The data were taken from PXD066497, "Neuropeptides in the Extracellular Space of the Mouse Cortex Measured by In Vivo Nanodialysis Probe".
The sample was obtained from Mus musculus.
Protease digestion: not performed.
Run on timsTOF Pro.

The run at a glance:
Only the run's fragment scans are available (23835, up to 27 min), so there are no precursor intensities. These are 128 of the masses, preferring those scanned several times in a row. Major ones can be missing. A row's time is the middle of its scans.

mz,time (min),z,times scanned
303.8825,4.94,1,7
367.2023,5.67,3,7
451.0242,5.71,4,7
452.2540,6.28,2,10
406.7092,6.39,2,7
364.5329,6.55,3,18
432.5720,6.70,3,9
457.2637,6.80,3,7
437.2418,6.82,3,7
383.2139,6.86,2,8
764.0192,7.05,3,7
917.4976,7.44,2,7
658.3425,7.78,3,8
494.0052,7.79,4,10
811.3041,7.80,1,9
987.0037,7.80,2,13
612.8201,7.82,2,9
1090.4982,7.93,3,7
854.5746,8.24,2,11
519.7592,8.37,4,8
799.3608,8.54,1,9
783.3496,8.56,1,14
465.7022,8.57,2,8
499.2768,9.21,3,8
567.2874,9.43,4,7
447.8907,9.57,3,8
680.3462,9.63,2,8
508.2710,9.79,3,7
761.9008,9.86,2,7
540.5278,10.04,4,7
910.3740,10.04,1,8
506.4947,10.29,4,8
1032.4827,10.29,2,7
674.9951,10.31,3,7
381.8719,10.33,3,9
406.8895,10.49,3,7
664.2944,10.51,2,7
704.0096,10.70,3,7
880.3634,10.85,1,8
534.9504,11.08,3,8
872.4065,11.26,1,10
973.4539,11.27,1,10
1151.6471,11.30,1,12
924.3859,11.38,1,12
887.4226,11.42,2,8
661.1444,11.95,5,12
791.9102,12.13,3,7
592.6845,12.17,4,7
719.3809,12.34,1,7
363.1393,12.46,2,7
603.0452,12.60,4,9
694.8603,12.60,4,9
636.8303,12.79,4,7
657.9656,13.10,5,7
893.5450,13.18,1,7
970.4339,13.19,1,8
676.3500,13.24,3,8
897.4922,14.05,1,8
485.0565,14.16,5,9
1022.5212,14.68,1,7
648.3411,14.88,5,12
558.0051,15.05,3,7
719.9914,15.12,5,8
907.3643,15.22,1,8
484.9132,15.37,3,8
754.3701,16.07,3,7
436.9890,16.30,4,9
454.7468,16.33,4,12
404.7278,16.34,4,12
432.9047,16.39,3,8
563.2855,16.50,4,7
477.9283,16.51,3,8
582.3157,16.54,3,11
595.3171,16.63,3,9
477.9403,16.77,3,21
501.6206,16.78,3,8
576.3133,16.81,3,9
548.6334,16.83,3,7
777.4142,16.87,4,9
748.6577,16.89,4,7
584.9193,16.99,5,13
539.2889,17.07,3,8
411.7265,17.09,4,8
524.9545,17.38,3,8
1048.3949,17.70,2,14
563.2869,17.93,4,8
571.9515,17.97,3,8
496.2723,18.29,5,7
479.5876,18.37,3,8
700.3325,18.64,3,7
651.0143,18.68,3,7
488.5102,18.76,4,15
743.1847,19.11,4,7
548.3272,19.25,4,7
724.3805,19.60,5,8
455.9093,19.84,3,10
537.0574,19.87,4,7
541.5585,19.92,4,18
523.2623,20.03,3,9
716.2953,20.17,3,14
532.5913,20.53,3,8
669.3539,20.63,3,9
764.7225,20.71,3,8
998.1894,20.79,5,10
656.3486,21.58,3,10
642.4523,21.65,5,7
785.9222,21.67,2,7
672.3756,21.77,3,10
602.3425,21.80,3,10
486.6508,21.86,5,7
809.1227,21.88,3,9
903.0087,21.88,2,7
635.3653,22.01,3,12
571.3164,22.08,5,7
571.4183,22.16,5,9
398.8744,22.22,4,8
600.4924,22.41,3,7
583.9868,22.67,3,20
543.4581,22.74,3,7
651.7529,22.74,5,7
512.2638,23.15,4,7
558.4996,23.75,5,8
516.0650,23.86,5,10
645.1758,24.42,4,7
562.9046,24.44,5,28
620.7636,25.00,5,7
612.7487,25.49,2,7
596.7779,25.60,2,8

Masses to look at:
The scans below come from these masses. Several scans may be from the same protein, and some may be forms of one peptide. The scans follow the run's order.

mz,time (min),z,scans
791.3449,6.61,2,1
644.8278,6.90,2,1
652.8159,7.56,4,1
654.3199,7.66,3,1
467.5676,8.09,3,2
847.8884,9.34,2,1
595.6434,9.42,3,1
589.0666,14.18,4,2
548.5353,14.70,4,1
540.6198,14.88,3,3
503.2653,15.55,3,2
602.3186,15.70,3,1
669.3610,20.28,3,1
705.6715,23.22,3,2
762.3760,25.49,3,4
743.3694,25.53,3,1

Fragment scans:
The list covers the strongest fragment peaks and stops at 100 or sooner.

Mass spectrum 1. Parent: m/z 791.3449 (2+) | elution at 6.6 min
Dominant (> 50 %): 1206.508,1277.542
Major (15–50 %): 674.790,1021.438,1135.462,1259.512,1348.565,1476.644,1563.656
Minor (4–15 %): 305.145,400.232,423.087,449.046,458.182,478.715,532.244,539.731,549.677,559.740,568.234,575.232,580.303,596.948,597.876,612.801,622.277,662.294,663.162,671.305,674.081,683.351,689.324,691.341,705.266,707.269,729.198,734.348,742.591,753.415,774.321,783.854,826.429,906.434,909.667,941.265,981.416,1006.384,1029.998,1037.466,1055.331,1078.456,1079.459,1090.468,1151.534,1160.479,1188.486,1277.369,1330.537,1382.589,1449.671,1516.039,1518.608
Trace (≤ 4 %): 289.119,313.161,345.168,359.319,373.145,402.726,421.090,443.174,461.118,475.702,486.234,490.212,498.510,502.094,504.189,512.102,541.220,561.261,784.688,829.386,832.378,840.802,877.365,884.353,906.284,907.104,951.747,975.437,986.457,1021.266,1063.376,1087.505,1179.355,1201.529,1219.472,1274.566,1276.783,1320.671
Peak annotations: 305.145 [y3+], 561.261 [y7+], 877.365 [y11+], 1382.589 [y15+], 1021.438 [b10+], 1078.456 [b11+], 539.731 [b11++], 1135.462 [b12+], 568.234 [b12++], 1206.508 [b13+], 1277.542 [b14+], 1348.565 [b15+], 674.790 [b15++], 1476.644 [b16+], 486.234 [y6-H2O+], 1188.486 [b13-H2O+], 1079.459 [b11+ isotope]
Candidates:
- AQGRYEGSGDGGAAAQS (prob. 99%)
Source protein: Fructose-bisphosphate aldolase C (Aldoc, P05063)

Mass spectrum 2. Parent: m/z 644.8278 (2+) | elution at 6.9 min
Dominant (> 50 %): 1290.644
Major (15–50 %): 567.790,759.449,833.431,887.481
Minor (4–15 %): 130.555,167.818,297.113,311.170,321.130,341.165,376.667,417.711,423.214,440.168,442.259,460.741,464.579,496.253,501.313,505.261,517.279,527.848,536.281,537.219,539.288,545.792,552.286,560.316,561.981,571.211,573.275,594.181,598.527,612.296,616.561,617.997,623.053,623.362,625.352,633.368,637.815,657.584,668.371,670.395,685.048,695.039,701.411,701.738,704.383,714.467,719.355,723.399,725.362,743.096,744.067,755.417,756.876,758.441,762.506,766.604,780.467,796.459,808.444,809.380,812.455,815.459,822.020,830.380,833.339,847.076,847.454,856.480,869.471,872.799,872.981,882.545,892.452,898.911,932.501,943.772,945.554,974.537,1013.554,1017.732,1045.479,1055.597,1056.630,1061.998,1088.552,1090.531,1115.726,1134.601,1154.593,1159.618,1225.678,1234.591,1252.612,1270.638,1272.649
Peak annotations: 501.313 [y4+], 701.411 [y6+], 758.441 [y7+], 887.481 [y8+], 974.537 [y9+], 1088.552 [y10+], 1159.618 [y11+], 1045.479 [b10+], 869.471 [y8-H2O+], 536.281 [y10-NH3++], 297.113 [b3-H2O+]
Candidates:
- EANSEGSLTRPK (prob. 90%)
Source protein: Complexin-1 (Cplx1, P63040)

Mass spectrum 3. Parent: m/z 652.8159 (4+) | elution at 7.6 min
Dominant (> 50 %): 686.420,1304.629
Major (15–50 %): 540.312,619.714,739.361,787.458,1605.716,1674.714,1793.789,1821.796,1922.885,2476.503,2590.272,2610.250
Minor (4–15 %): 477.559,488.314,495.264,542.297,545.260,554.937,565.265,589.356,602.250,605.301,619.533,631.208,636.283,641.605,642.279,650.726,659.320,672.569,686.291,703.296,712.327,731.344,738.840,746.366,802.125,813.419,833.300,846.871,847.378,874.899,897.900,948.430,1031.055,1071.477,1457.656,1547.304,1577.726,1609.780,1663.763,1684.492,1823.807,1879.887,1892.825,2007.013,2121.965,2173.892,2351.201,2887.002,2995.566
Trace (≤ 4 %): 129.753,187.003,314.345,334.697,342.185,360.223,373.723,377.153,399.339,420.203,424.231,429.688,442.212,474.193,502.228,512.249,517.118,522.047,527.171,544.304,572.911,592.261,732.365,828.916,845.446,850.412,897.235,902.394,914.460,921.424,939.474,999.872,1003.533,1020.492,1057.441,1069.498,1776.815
Peak annotations: 360.223 [y3+], 488.314 [y4+], 589.356 [y5+], 686.420 [y6+], 787.458 [y7+], 1003.533 [y9+], 939.474 [y17++], 545.260 [b5+], 731.344 [b6+], 738.840 [b13++], 1605.716 [b14+], 846.871 [b15++], 1821.796 [b16+], 1922.885 [b17+], 641.605 [b17+++], 636.283 [b11-NH3++], 1674.714 [b15-H2O+], 902.394 [b16-H2O++], 1577.726 [a14+], 1793.789 [a16+], 1304.629 [p++], 342.185 [int. GRQ], 474.193 [int. AWTD], 540.312 [int. PTKNV]
Candidates:
- STREAWTDGRQSTESETPTKNVK (prob. 90%)
Source protein: GRB2-associated-binding protein 1 (Gab1, Q9QYY0)

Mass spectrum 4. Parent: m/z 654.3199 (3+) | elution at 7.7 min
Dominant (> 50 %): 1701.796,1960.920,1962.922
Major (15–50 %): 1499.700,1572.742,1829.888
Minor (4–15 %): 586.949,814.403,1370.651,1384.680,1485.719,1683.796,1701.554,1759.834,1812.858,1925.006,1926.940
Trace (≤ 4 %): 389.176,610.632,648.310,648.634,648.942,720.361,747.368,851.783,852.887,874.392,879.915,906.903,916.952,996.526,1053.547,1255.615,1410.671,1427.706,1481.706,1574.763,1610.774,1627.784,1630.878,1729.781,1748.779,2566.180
Peak annotations: 1255.615 [y11+], 1384.680 [y12+], 1485.719 [y13+], 1572.742 [y14+], 1701.796 [y15+], 1829.888 [y16+], 610.632 [y16+++], 389.176 [b3+], 879.915 [b15++], 1053.547 [y9-NH3+], 1683.796 [y15-H2O+], 1812.858 [y16-NH3+], 648.310 [p-H2O+++], 648.634 [p-NH3+++], 1960.920 [p+]
Candidates:
- MKESTENAPRTRLEDPS (prob. 90%)
Source protein: Pro-neuropeptide Y (Npy, P57774)

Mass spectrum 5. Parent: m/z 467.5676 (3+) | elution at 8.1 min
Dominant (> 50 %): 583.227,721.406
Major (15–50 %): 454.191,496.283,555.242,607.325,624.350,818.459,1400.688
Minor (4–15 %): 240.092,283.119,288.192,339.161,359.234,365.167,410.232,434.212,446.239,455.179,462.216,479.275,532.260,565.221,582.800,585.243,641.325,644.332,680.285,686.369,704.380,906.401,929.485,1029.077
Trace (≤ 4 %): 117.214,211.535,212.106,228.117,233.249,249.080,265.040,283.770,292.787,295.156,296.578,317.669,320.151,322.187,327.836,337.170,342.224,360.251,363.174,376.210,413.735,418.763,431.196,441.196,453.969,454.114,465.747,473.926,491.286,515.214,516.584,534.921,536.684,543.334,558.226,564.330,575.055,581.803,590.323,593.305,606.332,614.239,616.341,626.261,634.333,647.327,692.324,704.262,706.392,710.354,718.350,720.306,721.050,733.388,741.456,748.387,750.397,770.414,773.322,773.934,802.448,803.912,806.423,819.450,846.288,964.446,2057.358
Peak annotations: none made
Candidates: unidentified

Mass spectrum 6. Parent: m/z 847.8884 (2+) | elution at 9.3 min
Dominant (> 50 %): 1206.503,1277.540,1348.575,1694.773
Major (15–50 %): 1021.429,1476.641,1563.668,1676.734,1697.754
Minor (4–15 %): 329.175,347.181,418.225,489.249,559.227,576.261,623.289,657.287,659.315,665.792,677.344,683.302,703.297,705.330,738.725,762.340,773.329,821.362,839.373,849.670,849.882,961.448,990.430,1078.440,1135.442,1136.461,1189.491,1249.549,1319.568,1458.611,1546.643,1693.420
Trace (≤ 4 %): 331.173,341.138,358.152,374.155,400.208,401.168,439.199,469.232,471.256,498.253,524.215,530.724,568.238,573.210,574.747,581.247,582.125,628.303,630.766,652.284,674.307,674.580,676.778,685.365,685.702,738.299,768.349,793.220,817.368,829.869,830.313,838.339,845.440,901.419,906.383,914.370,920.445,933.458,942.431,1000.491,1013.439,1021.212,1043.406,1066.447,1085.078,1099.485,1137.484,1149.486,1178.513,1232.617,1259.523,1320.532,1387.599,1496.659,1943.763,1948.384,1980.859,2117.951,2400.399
Relative to scan 1, this peptide measures about 113.09 Da heavier. Shared peaks include scan 1's b10+, b11+, b12++, b13+, b14+, b15+ and b16+. Shifted by that mass: scan 1's y3+ to 418.225 (y4+ here), y11+ to 990.430 (y12+ here).
Peak annotations: 418.225 [y4+], 990.430 [y12+], 705.330 [b6+], 762.340 [b7+], 906.383 [b9+], 1021.429 [b10+], 1078.440 [b11+], 568.238 [b12++], 1206.503 [b13+], 1277.540 [b14+], 1348.575 [b15+], 1476.641 [b16+], 1563.668 [b17+], 329.175 [y3-H2O+], 400.208 [y4-H2O+], 471.256 [y5-H2O+], 530.724 [b11-H2O++], 559.227 [b12-H2O++], 1189.491 [b13-NH3+], 1259.523 [b14-H2O+], 630.766 [b14-NH3++], 665.792 [b15-H2O++], 1458.611 [b16-H2O+], 1546.643 [b17-NH3+], 773.329 [b17-H2O++], 1178.513 [a13+], 1249.549 [a14+], 839.373 [p-NH3++]
Candidates:
- AQGRYEGSGDGGAAAQSL (prob. 99%)
Source protein: Fructose-bisphosphate aldolase C (Aldoc, P05063)

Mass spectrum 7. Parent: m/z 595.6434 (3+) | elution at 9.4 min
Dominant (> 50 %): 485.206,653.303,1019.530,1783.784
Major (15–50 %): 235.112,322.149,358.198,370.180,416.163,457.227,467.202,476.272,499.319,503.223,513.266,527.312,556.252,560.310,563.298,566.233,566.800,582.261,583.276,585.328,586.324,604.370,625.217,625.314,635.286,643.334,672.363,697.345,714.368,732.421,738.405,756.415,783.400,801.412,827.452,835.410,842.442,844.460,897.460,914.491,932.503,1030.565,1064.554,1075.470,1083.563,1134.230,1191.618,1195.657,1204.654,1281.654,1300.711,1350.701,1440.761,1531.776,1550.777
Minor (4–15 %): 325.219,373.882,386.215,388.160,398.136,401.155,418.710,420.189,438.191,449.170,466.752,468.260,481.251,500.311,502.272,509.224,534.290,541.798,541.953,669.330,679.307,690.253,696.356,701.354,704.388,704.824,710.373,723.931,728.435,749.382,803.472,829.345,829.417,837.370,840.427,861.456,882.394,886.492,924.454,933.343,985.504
Peak annotations: 476.272 [y4+], 604.370 [y5+], 732.421 [y6+], 861.456 [y7+], 932.503 [y8+], 466.752 [y8++], 1019.530 [y9+], 566.800 [y10++], 1300.711 [y12+], 1550.777 [y14+], 322.149 [b3+], 485.206 [b4+], 582.261 [b5+], 653.303 [b6+], 924.454 [b9+], 840.427 [b15++], 358.198 [y6-NH3++], 914.491 [y8-H2O+], 467.202 [b4-H2O+], 635.286 [b6-H2O+], 835.410 [b8-H2O+], 710.373 [b13-H2O++], 388.160 [int. HSY], 499.319 [int. KKEL]
Candidates:
- PHSYPALSAEQKKELS (prob. 99%)
Source protein: Fructose-bisphosphate aldolase C (Aldoc, P05063)

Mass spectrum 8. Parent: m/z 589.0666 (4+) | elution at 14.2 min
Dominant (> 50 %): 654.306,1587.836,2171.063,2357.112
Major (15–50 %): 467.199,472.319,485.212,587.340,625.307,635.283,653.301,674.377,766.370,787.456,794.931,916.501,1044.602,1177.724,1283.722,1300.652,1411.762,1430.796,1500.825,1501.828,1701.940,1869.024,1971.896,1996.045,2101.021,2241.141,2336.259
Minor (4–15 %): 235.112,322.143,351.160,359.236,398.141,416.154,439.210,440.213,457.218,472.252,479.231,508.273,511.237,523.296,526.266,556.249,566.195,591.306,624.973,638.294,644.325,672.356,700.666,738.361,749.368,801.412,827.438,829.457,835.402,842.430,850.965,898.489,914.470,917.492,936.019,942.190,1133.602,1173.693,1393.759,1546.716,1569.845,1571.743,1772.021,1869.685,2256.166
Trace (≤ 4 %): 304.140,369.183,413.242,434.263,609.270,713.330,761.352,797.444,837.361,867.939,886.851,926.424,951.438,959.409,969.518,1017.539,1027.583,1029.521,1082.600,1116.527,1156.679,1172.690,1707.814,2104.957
Relative to scan 7, the neutral mass is about 568.33 Da heavier. Shared peaks include that scan's b3+, b4+ and b6+. Shifted by that mass, divided by the ion's charge: that scan's y4+ to 1044.602 (y9+ here), y5+ to 1172.690 (y10+ here), y8+ to 1500.825 (y13+ here), y9+ to 1587.836 (y14+ here), y10++ to 850.965 (y15++ here).
Peak annotations: 359.236 [y3+], 472.319 [y4+], 587.340 [y5+], 674.377 [y6+], 787.456 [y7+], 916.501 [y8+], 1044.602 [y9+], 1172.690 [y10+], 434.263 [y11+++], 1500.825 [y13+], 1587.836 [y14+], 850.965 [y15++], 1772.021 [y16+], 1869.024 [y17+], 2256.166 [y20+], 322.143 [b3+], 485.212 [b4+], 653.301 [b6+], 766.370 [b7+], 898.489 [y8-H2O+], 1027.583 [y9-NH3+], 1283.722 [y11-NH3+], 1411.762 [y12-H2O+], 1569.845 [y14-H2O+], 304.140 [b3-H2O+], 467.199 [b4-H2O+], 635.283 [b6-H2O+], 835.402 [b8-H2O+], 457.218 [a4+], 625.307 [a6+], 1501.828 [y13+ isotope]
Candidates:
- PHSYPALSAEQKKELSDIALR (prob. 99%)
Source protein: Fructose-bisphosphate aldolase C (Aldoc, P05063)

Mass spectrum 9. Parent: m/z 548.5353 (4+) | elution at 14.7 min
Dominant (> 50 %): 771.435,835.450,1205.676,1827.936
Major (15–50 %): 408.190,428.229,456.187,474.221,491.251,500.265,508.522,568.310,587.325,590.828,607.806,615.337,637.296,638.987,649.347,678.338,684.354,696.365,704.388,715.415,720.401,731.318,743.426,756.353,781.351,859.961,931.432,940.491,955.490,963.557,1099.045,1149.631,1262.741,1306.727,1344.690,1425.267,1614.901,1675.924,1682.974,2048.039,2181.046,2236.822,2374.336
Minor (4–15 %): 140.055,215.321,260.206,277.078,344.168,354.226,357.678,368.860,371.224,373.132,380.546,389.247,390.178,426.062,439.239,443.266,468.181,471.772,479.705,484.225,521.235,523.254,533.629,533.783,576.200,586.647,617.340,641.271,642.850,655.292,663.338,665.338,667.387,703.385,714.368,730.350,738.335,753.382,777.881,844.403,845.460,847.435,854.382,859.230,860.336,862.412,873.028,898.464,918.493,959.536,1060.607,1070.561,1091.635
Peak annotations: 835.450 [y7+], 963.557 [y8+], 1091.635 [y9+], 1205.676 [y10+], 1306.727 [y11+], 704.388 [y12++], 2048.039 [y17+], 474.221 [b4+], 371.224 [y3-H2O+]
Candidates:
- (ac)-TDSKYFTTNKKGEIFELK (prob. 99%)
Source protein: AP-2 complex subunit beta (Ap2b1, Q9DBG3)

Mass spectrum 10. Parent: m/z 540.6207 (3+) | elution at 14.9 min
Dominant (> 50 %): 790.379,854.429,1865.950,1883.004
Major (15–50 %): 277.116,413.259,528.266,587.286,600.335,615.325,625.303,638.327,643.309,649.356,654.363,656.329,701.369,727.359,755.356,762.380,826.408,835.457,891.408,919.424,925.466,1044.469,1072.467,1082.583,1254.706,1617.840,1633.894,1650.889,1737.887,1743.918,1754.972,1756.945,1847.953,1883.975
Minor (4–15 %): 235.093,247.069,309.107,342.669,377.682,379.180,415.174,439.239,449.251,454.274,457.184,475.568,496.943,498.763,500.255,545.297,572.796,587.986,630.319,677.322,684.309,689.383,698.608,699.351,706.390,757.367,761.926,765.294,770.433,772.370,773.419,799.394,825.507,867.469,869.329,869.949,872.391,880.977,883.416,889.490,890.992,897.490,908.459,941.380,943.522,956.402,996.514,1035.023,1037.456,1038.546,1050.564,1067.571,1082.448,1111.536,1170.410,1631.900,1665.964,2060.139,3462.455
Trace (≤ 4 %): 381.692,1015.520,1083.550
Peak annotations: none made
Candidates: no confident match

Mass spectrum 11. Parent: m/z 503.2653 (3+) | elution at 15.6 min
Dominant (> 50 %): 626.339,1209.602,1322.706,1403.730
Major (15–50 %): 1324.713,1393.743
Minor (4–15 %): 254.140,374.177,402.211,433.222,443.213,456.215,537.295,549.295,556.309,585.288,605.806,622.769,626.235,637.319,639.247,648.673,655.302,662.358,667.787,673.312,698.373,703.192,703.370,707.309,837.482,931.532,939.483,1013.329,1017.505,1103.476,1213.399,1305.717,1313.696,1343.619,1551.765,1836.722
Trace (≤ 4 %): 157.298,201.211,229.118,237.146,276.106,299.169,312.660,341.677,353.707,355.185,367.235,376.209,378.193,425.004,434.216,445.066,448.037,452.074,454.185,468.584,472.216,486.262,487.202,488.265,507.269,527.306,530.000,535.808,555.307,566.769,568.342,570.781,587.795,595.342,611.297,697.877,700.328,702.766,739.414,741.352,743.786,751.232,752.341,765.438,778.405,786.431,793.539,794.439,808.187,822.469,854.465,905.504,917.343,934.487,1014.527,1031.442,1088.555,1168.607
Peak annotations: 626.339 [y5+], 739.414 [y6+], 939.483 [y8+], 1322.706 [y11+], 1393.743 [y12+], 299.169 [b3+], 655.302 [b6-NH3+], 752.341 [b7-NH3+], 433.222 [b8-NH3++]
Candidates:
- NAINRCPLPRPWA (prob. 40%)
Source protein: Fructose-bisphosphate aldolase C (Aldoc, P05063), if the peptide is right

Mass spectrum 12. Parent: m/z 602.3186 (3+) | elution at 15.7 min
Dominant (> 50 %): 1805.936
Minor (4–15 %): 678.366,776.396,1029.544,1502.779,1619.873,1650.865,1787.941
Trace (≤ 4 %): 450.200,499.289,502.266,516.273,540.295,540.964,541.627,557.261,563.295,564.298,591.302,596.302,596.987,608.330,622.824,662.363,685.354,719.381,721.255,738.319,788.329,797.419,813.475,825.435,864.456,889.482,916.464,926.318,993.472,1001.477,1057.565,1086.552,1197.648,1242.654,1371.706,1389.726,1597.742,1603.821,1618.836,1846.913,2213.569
Peak annotations: 450.200 [y3+], 563.295 [y4+], 662.363 [y5+], 719.381 [y6+], 776.396 [y7+], 889.482 [y8+], 540.295 [y14+++], 557.261 [b5+], 685.354 [b6+], 916.464 [b8+], 1029.544 [b9+], 1086.552 [b10+], 1242.654 [b12+], 678.366 [b13++], 1502.779 [b14+], 825.435 [b15++], 596.302 [p-H2O+++]
Candidates:
- ADDRVKKCIGGVIFFH (prob. 99%)
Source protein: Fructose-bisphosphate aldolase C (Aldoc, P05063)

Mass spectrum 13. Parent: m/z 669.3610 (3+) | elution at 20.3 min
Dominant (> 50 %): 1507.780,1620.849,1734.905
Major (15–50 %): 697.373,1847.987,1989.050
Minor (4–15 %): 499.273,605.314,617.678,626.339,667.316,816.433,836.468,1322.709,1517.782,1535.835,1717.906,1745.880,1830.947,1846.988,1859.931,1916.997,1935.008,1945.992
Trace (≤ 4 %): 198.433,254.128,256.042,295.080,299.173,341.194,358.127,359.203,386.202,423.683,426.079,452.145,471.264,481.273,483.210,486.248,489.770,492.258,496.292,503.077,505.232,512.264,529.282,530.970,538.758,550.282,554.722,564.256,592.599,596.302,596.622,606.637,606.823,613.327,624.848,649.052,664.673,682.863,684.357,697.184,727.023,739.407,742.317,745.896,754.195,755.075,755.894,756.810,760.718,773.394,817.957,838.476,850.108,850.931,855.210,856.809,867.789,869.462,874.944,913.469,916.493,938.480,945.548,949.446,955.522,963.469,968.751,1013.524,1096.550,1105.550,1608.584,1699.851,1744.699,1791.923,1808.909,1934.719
Peak annotations: 529.282 [y4+], 626.339 [y5+], 836.468 [y7+], 605.314 [y10++], 1322.709 [y11+], 697.373 [y12++], 1507.780 [y13+], 1620.849 [y14+], 1734.905 [y15+], 1847.987 [y16+], 1935.008 [y17+], 386.202 [b4+], 499.273 [b5+], 613.327 [b6+], 684.357 [b7+], 739.407 [b14++], 1916.997 [b17+], 512.264 [y4-NH3+], 745.896 [y13-NH3++], 1717.906 [y15-NH3+], 1830.947 [y16-NH3+], 481.273 [b5-H2O+], 596.302 [b6-NH3+]
Candidates:
- ASLNLNAINRCPLPRPWA (prob. 99%)
Source protein: Fructose-bisphosphate aldolase C (Aldoc, P05063)

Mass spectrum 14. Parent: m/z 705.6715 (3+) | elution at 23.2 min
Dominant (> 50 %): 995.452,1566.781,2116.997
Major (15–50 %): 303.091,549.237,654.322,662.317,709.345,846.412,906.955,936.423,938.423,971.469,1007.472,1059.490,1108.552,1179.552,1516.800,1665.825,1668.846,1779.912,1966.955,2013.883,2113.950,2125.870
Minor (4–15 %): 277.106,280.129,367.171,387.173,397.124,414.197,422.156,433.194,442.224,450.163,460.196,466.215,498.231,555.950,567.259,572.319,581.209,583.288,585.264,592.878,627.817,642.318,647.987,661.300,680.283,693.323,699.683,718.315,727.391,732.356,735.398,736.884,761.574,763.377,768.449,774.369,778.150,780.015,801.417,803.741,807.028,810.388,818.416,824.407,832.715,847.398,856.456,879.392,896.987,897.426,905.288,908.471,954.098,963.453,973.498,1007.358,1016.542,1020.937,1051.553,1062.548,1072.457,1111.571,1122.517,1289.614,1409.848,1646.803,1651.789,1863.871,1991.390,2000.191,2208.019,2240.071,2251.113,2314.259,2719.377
Peak annotations: 466.215 [y4+], 709.345 [y6+], 810.388 [y7+], 995.452 [y10+], 498.231 [y10++], 1108.552 [y11+], 654.322 [y13++], 1566.781 [y15+], 1665.825 [y16+], 555.950 [y16+++], 906.955 [y17++], 971.469 [y18++], 647.987 [y18+++], 450.163 [b3+], 549.237 [b4+], 680.283 [b5+], 936.423 [b7+], 1007.472 [b8+], 1289.614 [y13-H2O+], 824.407 [y16-H2O++], 699.683 [p-H2O+++]
Candidates:
- (ac)-MEFVMKQALGGATKDMGKM (prob. 99%)
Source protein: Complexin-1 (Cplx1, P63040)

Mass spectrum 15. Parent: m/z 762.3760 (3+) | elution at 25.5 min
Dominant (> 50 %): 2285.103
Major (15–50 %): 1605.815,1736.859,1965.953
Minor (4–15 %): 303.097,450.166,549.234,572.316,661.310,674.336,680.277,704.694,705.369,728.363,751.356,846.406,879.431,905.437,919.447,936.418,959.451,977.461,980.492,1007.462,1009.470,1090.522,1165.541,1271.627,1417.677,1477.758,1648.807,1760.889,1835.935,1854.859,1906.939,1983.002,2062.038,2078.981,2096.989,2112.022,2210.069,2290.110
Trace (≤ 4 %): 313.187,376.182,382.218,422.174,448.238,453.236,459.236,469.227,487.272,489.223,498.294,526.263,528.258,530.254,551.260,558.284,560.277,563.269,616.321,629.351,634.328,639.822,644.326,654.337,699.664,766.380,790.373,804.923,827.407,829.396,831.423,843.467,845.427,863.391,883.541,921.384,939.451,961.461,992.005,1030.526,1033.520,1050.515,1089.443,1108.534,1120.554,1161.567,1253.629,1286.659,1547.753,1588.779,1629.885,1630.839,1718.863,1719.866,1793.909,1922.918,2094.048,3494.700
Against scan 14, the neutral mass is about 170.11 Da heavier. Shared peaks include scan 14's b3+, b4+, b5+, b7+ and b8+. Moved by the same mass, divided by the ion's charge: scan 14's y7+ to 980.492 (y9+ here), y10+ to 1165.541 (y12+ here), y15+ to 1736.859 (y17+ here), y16+ to 1835.935 (y18+ here), y17++ to 992.005 (y19++ here).
Peak annotations: 751.356 [y7+], 376.182 [y7++], 879.431 [y8+], 980.492 [y9+], 526.263 [y10++], 1108.534 [y11+], 1165.541 [y12+], 639.822 [y13++], 1477.758 [y15+], 1605.815 [y16+], 1736.859 [y17+], 1835.935 [y18+], 1983.002 [y19+], 992.005 [y19++], 2112.022 [y20+], 303.097 [b2+], 450.166 [b3+], 549.234 [b4+], 680.277 [b5+], 936.418 [b7+], 1007.462 [b8+], 1120.554 [b9+], 919.447 [b17++], 1965.953 [b18+], 2096.989 [b19+], 2210.069 [b20+], 1033.520 [y10-H2O+], 1090.522 [y11-H2O+], 1588.779 [y16-NH3+], 1718.863 [y17-H2O+], 1719.866 [y17-NH3+], 2094.048 [y20-H2O+], 790.373 [b6-H2O+], 644.326 [b12-H2O++], 2078.981 [b19-H2O+], 422.174 [a3+], 2285.103 [p+], 313.187 [int. QAL], 459.236 [int. MKQA]
Candidates:
- (ac)-MEFVMKQALGGATKDMGKMLG (prob. 99%)
Source protein: Complexin-1 (Cplx1, P63040)

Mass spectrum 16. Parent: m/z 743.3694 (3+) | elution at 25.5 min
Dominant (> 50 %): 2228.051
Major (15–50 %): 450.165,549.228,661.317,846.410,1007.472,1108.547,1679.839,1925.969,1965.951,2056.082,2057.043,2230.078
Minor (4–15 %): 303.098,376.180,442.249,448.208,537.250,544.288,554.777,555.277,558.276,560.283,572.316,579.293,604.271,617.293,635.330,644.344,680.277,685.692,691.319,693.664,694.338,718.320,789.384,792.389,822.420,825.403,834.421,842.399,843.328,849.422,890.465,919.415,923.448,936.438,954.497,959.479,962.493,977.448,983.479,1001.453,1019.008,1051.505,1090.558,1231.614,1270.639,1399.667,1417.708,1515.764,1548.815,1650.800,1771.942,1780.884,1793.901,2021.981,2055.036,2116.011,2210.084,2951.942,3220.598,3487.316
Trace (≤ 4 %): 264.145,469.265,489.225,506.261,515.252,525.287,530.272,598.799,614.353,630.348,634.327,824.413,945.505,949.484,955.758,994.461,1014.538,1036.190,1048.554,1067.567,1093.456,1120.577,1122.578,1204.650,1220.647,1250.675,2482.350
Against scan 15, the neutral mass is about 57.02 Da lighter. The peaks in common include scan 15's b2+, b3+, b4+, b5+, b7+, b8+ and b18+. Shifted by that mass: scan 15's y7+ to 694.338 (y6+ here), y8+ to 822.420 (y7+ here), y16+ to 1548.815 (y15+ here), y17+ to 1679.839 (y16+ here), y19+ to 1925.969 (y18+ here).
Peak annotations: 579.293 [y5+], 694.338 [y6+], 822.420 [y7+], 1108.547 [y11+], 554.777 [y11++], 1548.815 [y15+], 1679.839 [y16+], 1925.969 [y18+], 2055.036 [y19+], 303.098 [b2+], 450.165 [b3+], 549.228 [b4+], 680.277 [b5+], 936.438 [b7+], 1007.472 [b8+], 825.403 [b15++], 1965.951 [b18+], 983.479 [b18++], 1090.558 [y11-H2O+], 954.497 [y18-H2O++], 1019.008 [y19-H2O++], 919.415 [b7-NH3+], 555.277 [y11++ isotope]
Candidates:
- (ac)-MEFVMKQALGGATKDMGKML (prob. 99%)
Source protein: Complexin-1 (Cplx1, P63040)

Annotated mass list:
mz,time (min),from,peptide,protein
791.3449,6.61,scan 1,AQGRYEGSGDGGAAAQS,Aldoc
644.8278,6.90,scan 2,EANSEGSLTRPK,Cplx1
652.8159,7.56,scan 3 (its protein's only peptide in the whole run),STREAWTDGRQSTESETPTKNVK,Gab1 (rests on one peptide)
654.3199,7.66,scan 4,MKESTENAPRTRLEDPS,Npy
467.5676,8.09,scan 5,no label,-
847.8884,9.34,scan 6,AQGRYEGSGDGGAAAQSL,Aldoc
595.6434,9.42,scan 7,PHSYPALSAEQKKELS,Aldoc
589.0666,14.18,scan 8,PHSYPALSAEQKKELSDIALR,Aldoc
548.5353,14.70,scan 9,(ac)-TDSKYFTTNKKGEIFELK,Ap2b1
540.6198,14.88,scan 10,no label,-
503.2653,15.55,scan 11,NAINRCPLPRPWA (only a guess),"Aldoc, if the peptide is right"
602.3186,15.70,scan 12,ADDRVKKCIGGVIFFH,Aldoc
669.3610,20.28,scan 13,ASLNLNAINRCPLPRPWA,Aldoc
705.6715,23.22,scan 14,(ac)-MEFVMKQALGGATKDMGKM,Cplx1
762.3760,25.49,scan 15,(ac)-MEFVMKQALGGATKDMGKMLG,Cplx1
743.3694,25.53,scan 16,(ac)-MEFVMKQALGGATKDMGKML,Cplx1

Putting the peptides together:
- Scans 1, 6, 7, 8, 12 and 13: 6 peptides of Fructose-bisphosphate aldolase C (Aldoc, P05063). These scans cover residues 2-22, 66-81, 280-297 and 339-356 of its 363 residues. Scan 11 may belong here too.
- Scans 2, 14, 15 and 16: 4 peptides of Complexin-1 (Cplx1, P63040). These scans cover residues 1-21 and 87-98 of its 134 residues.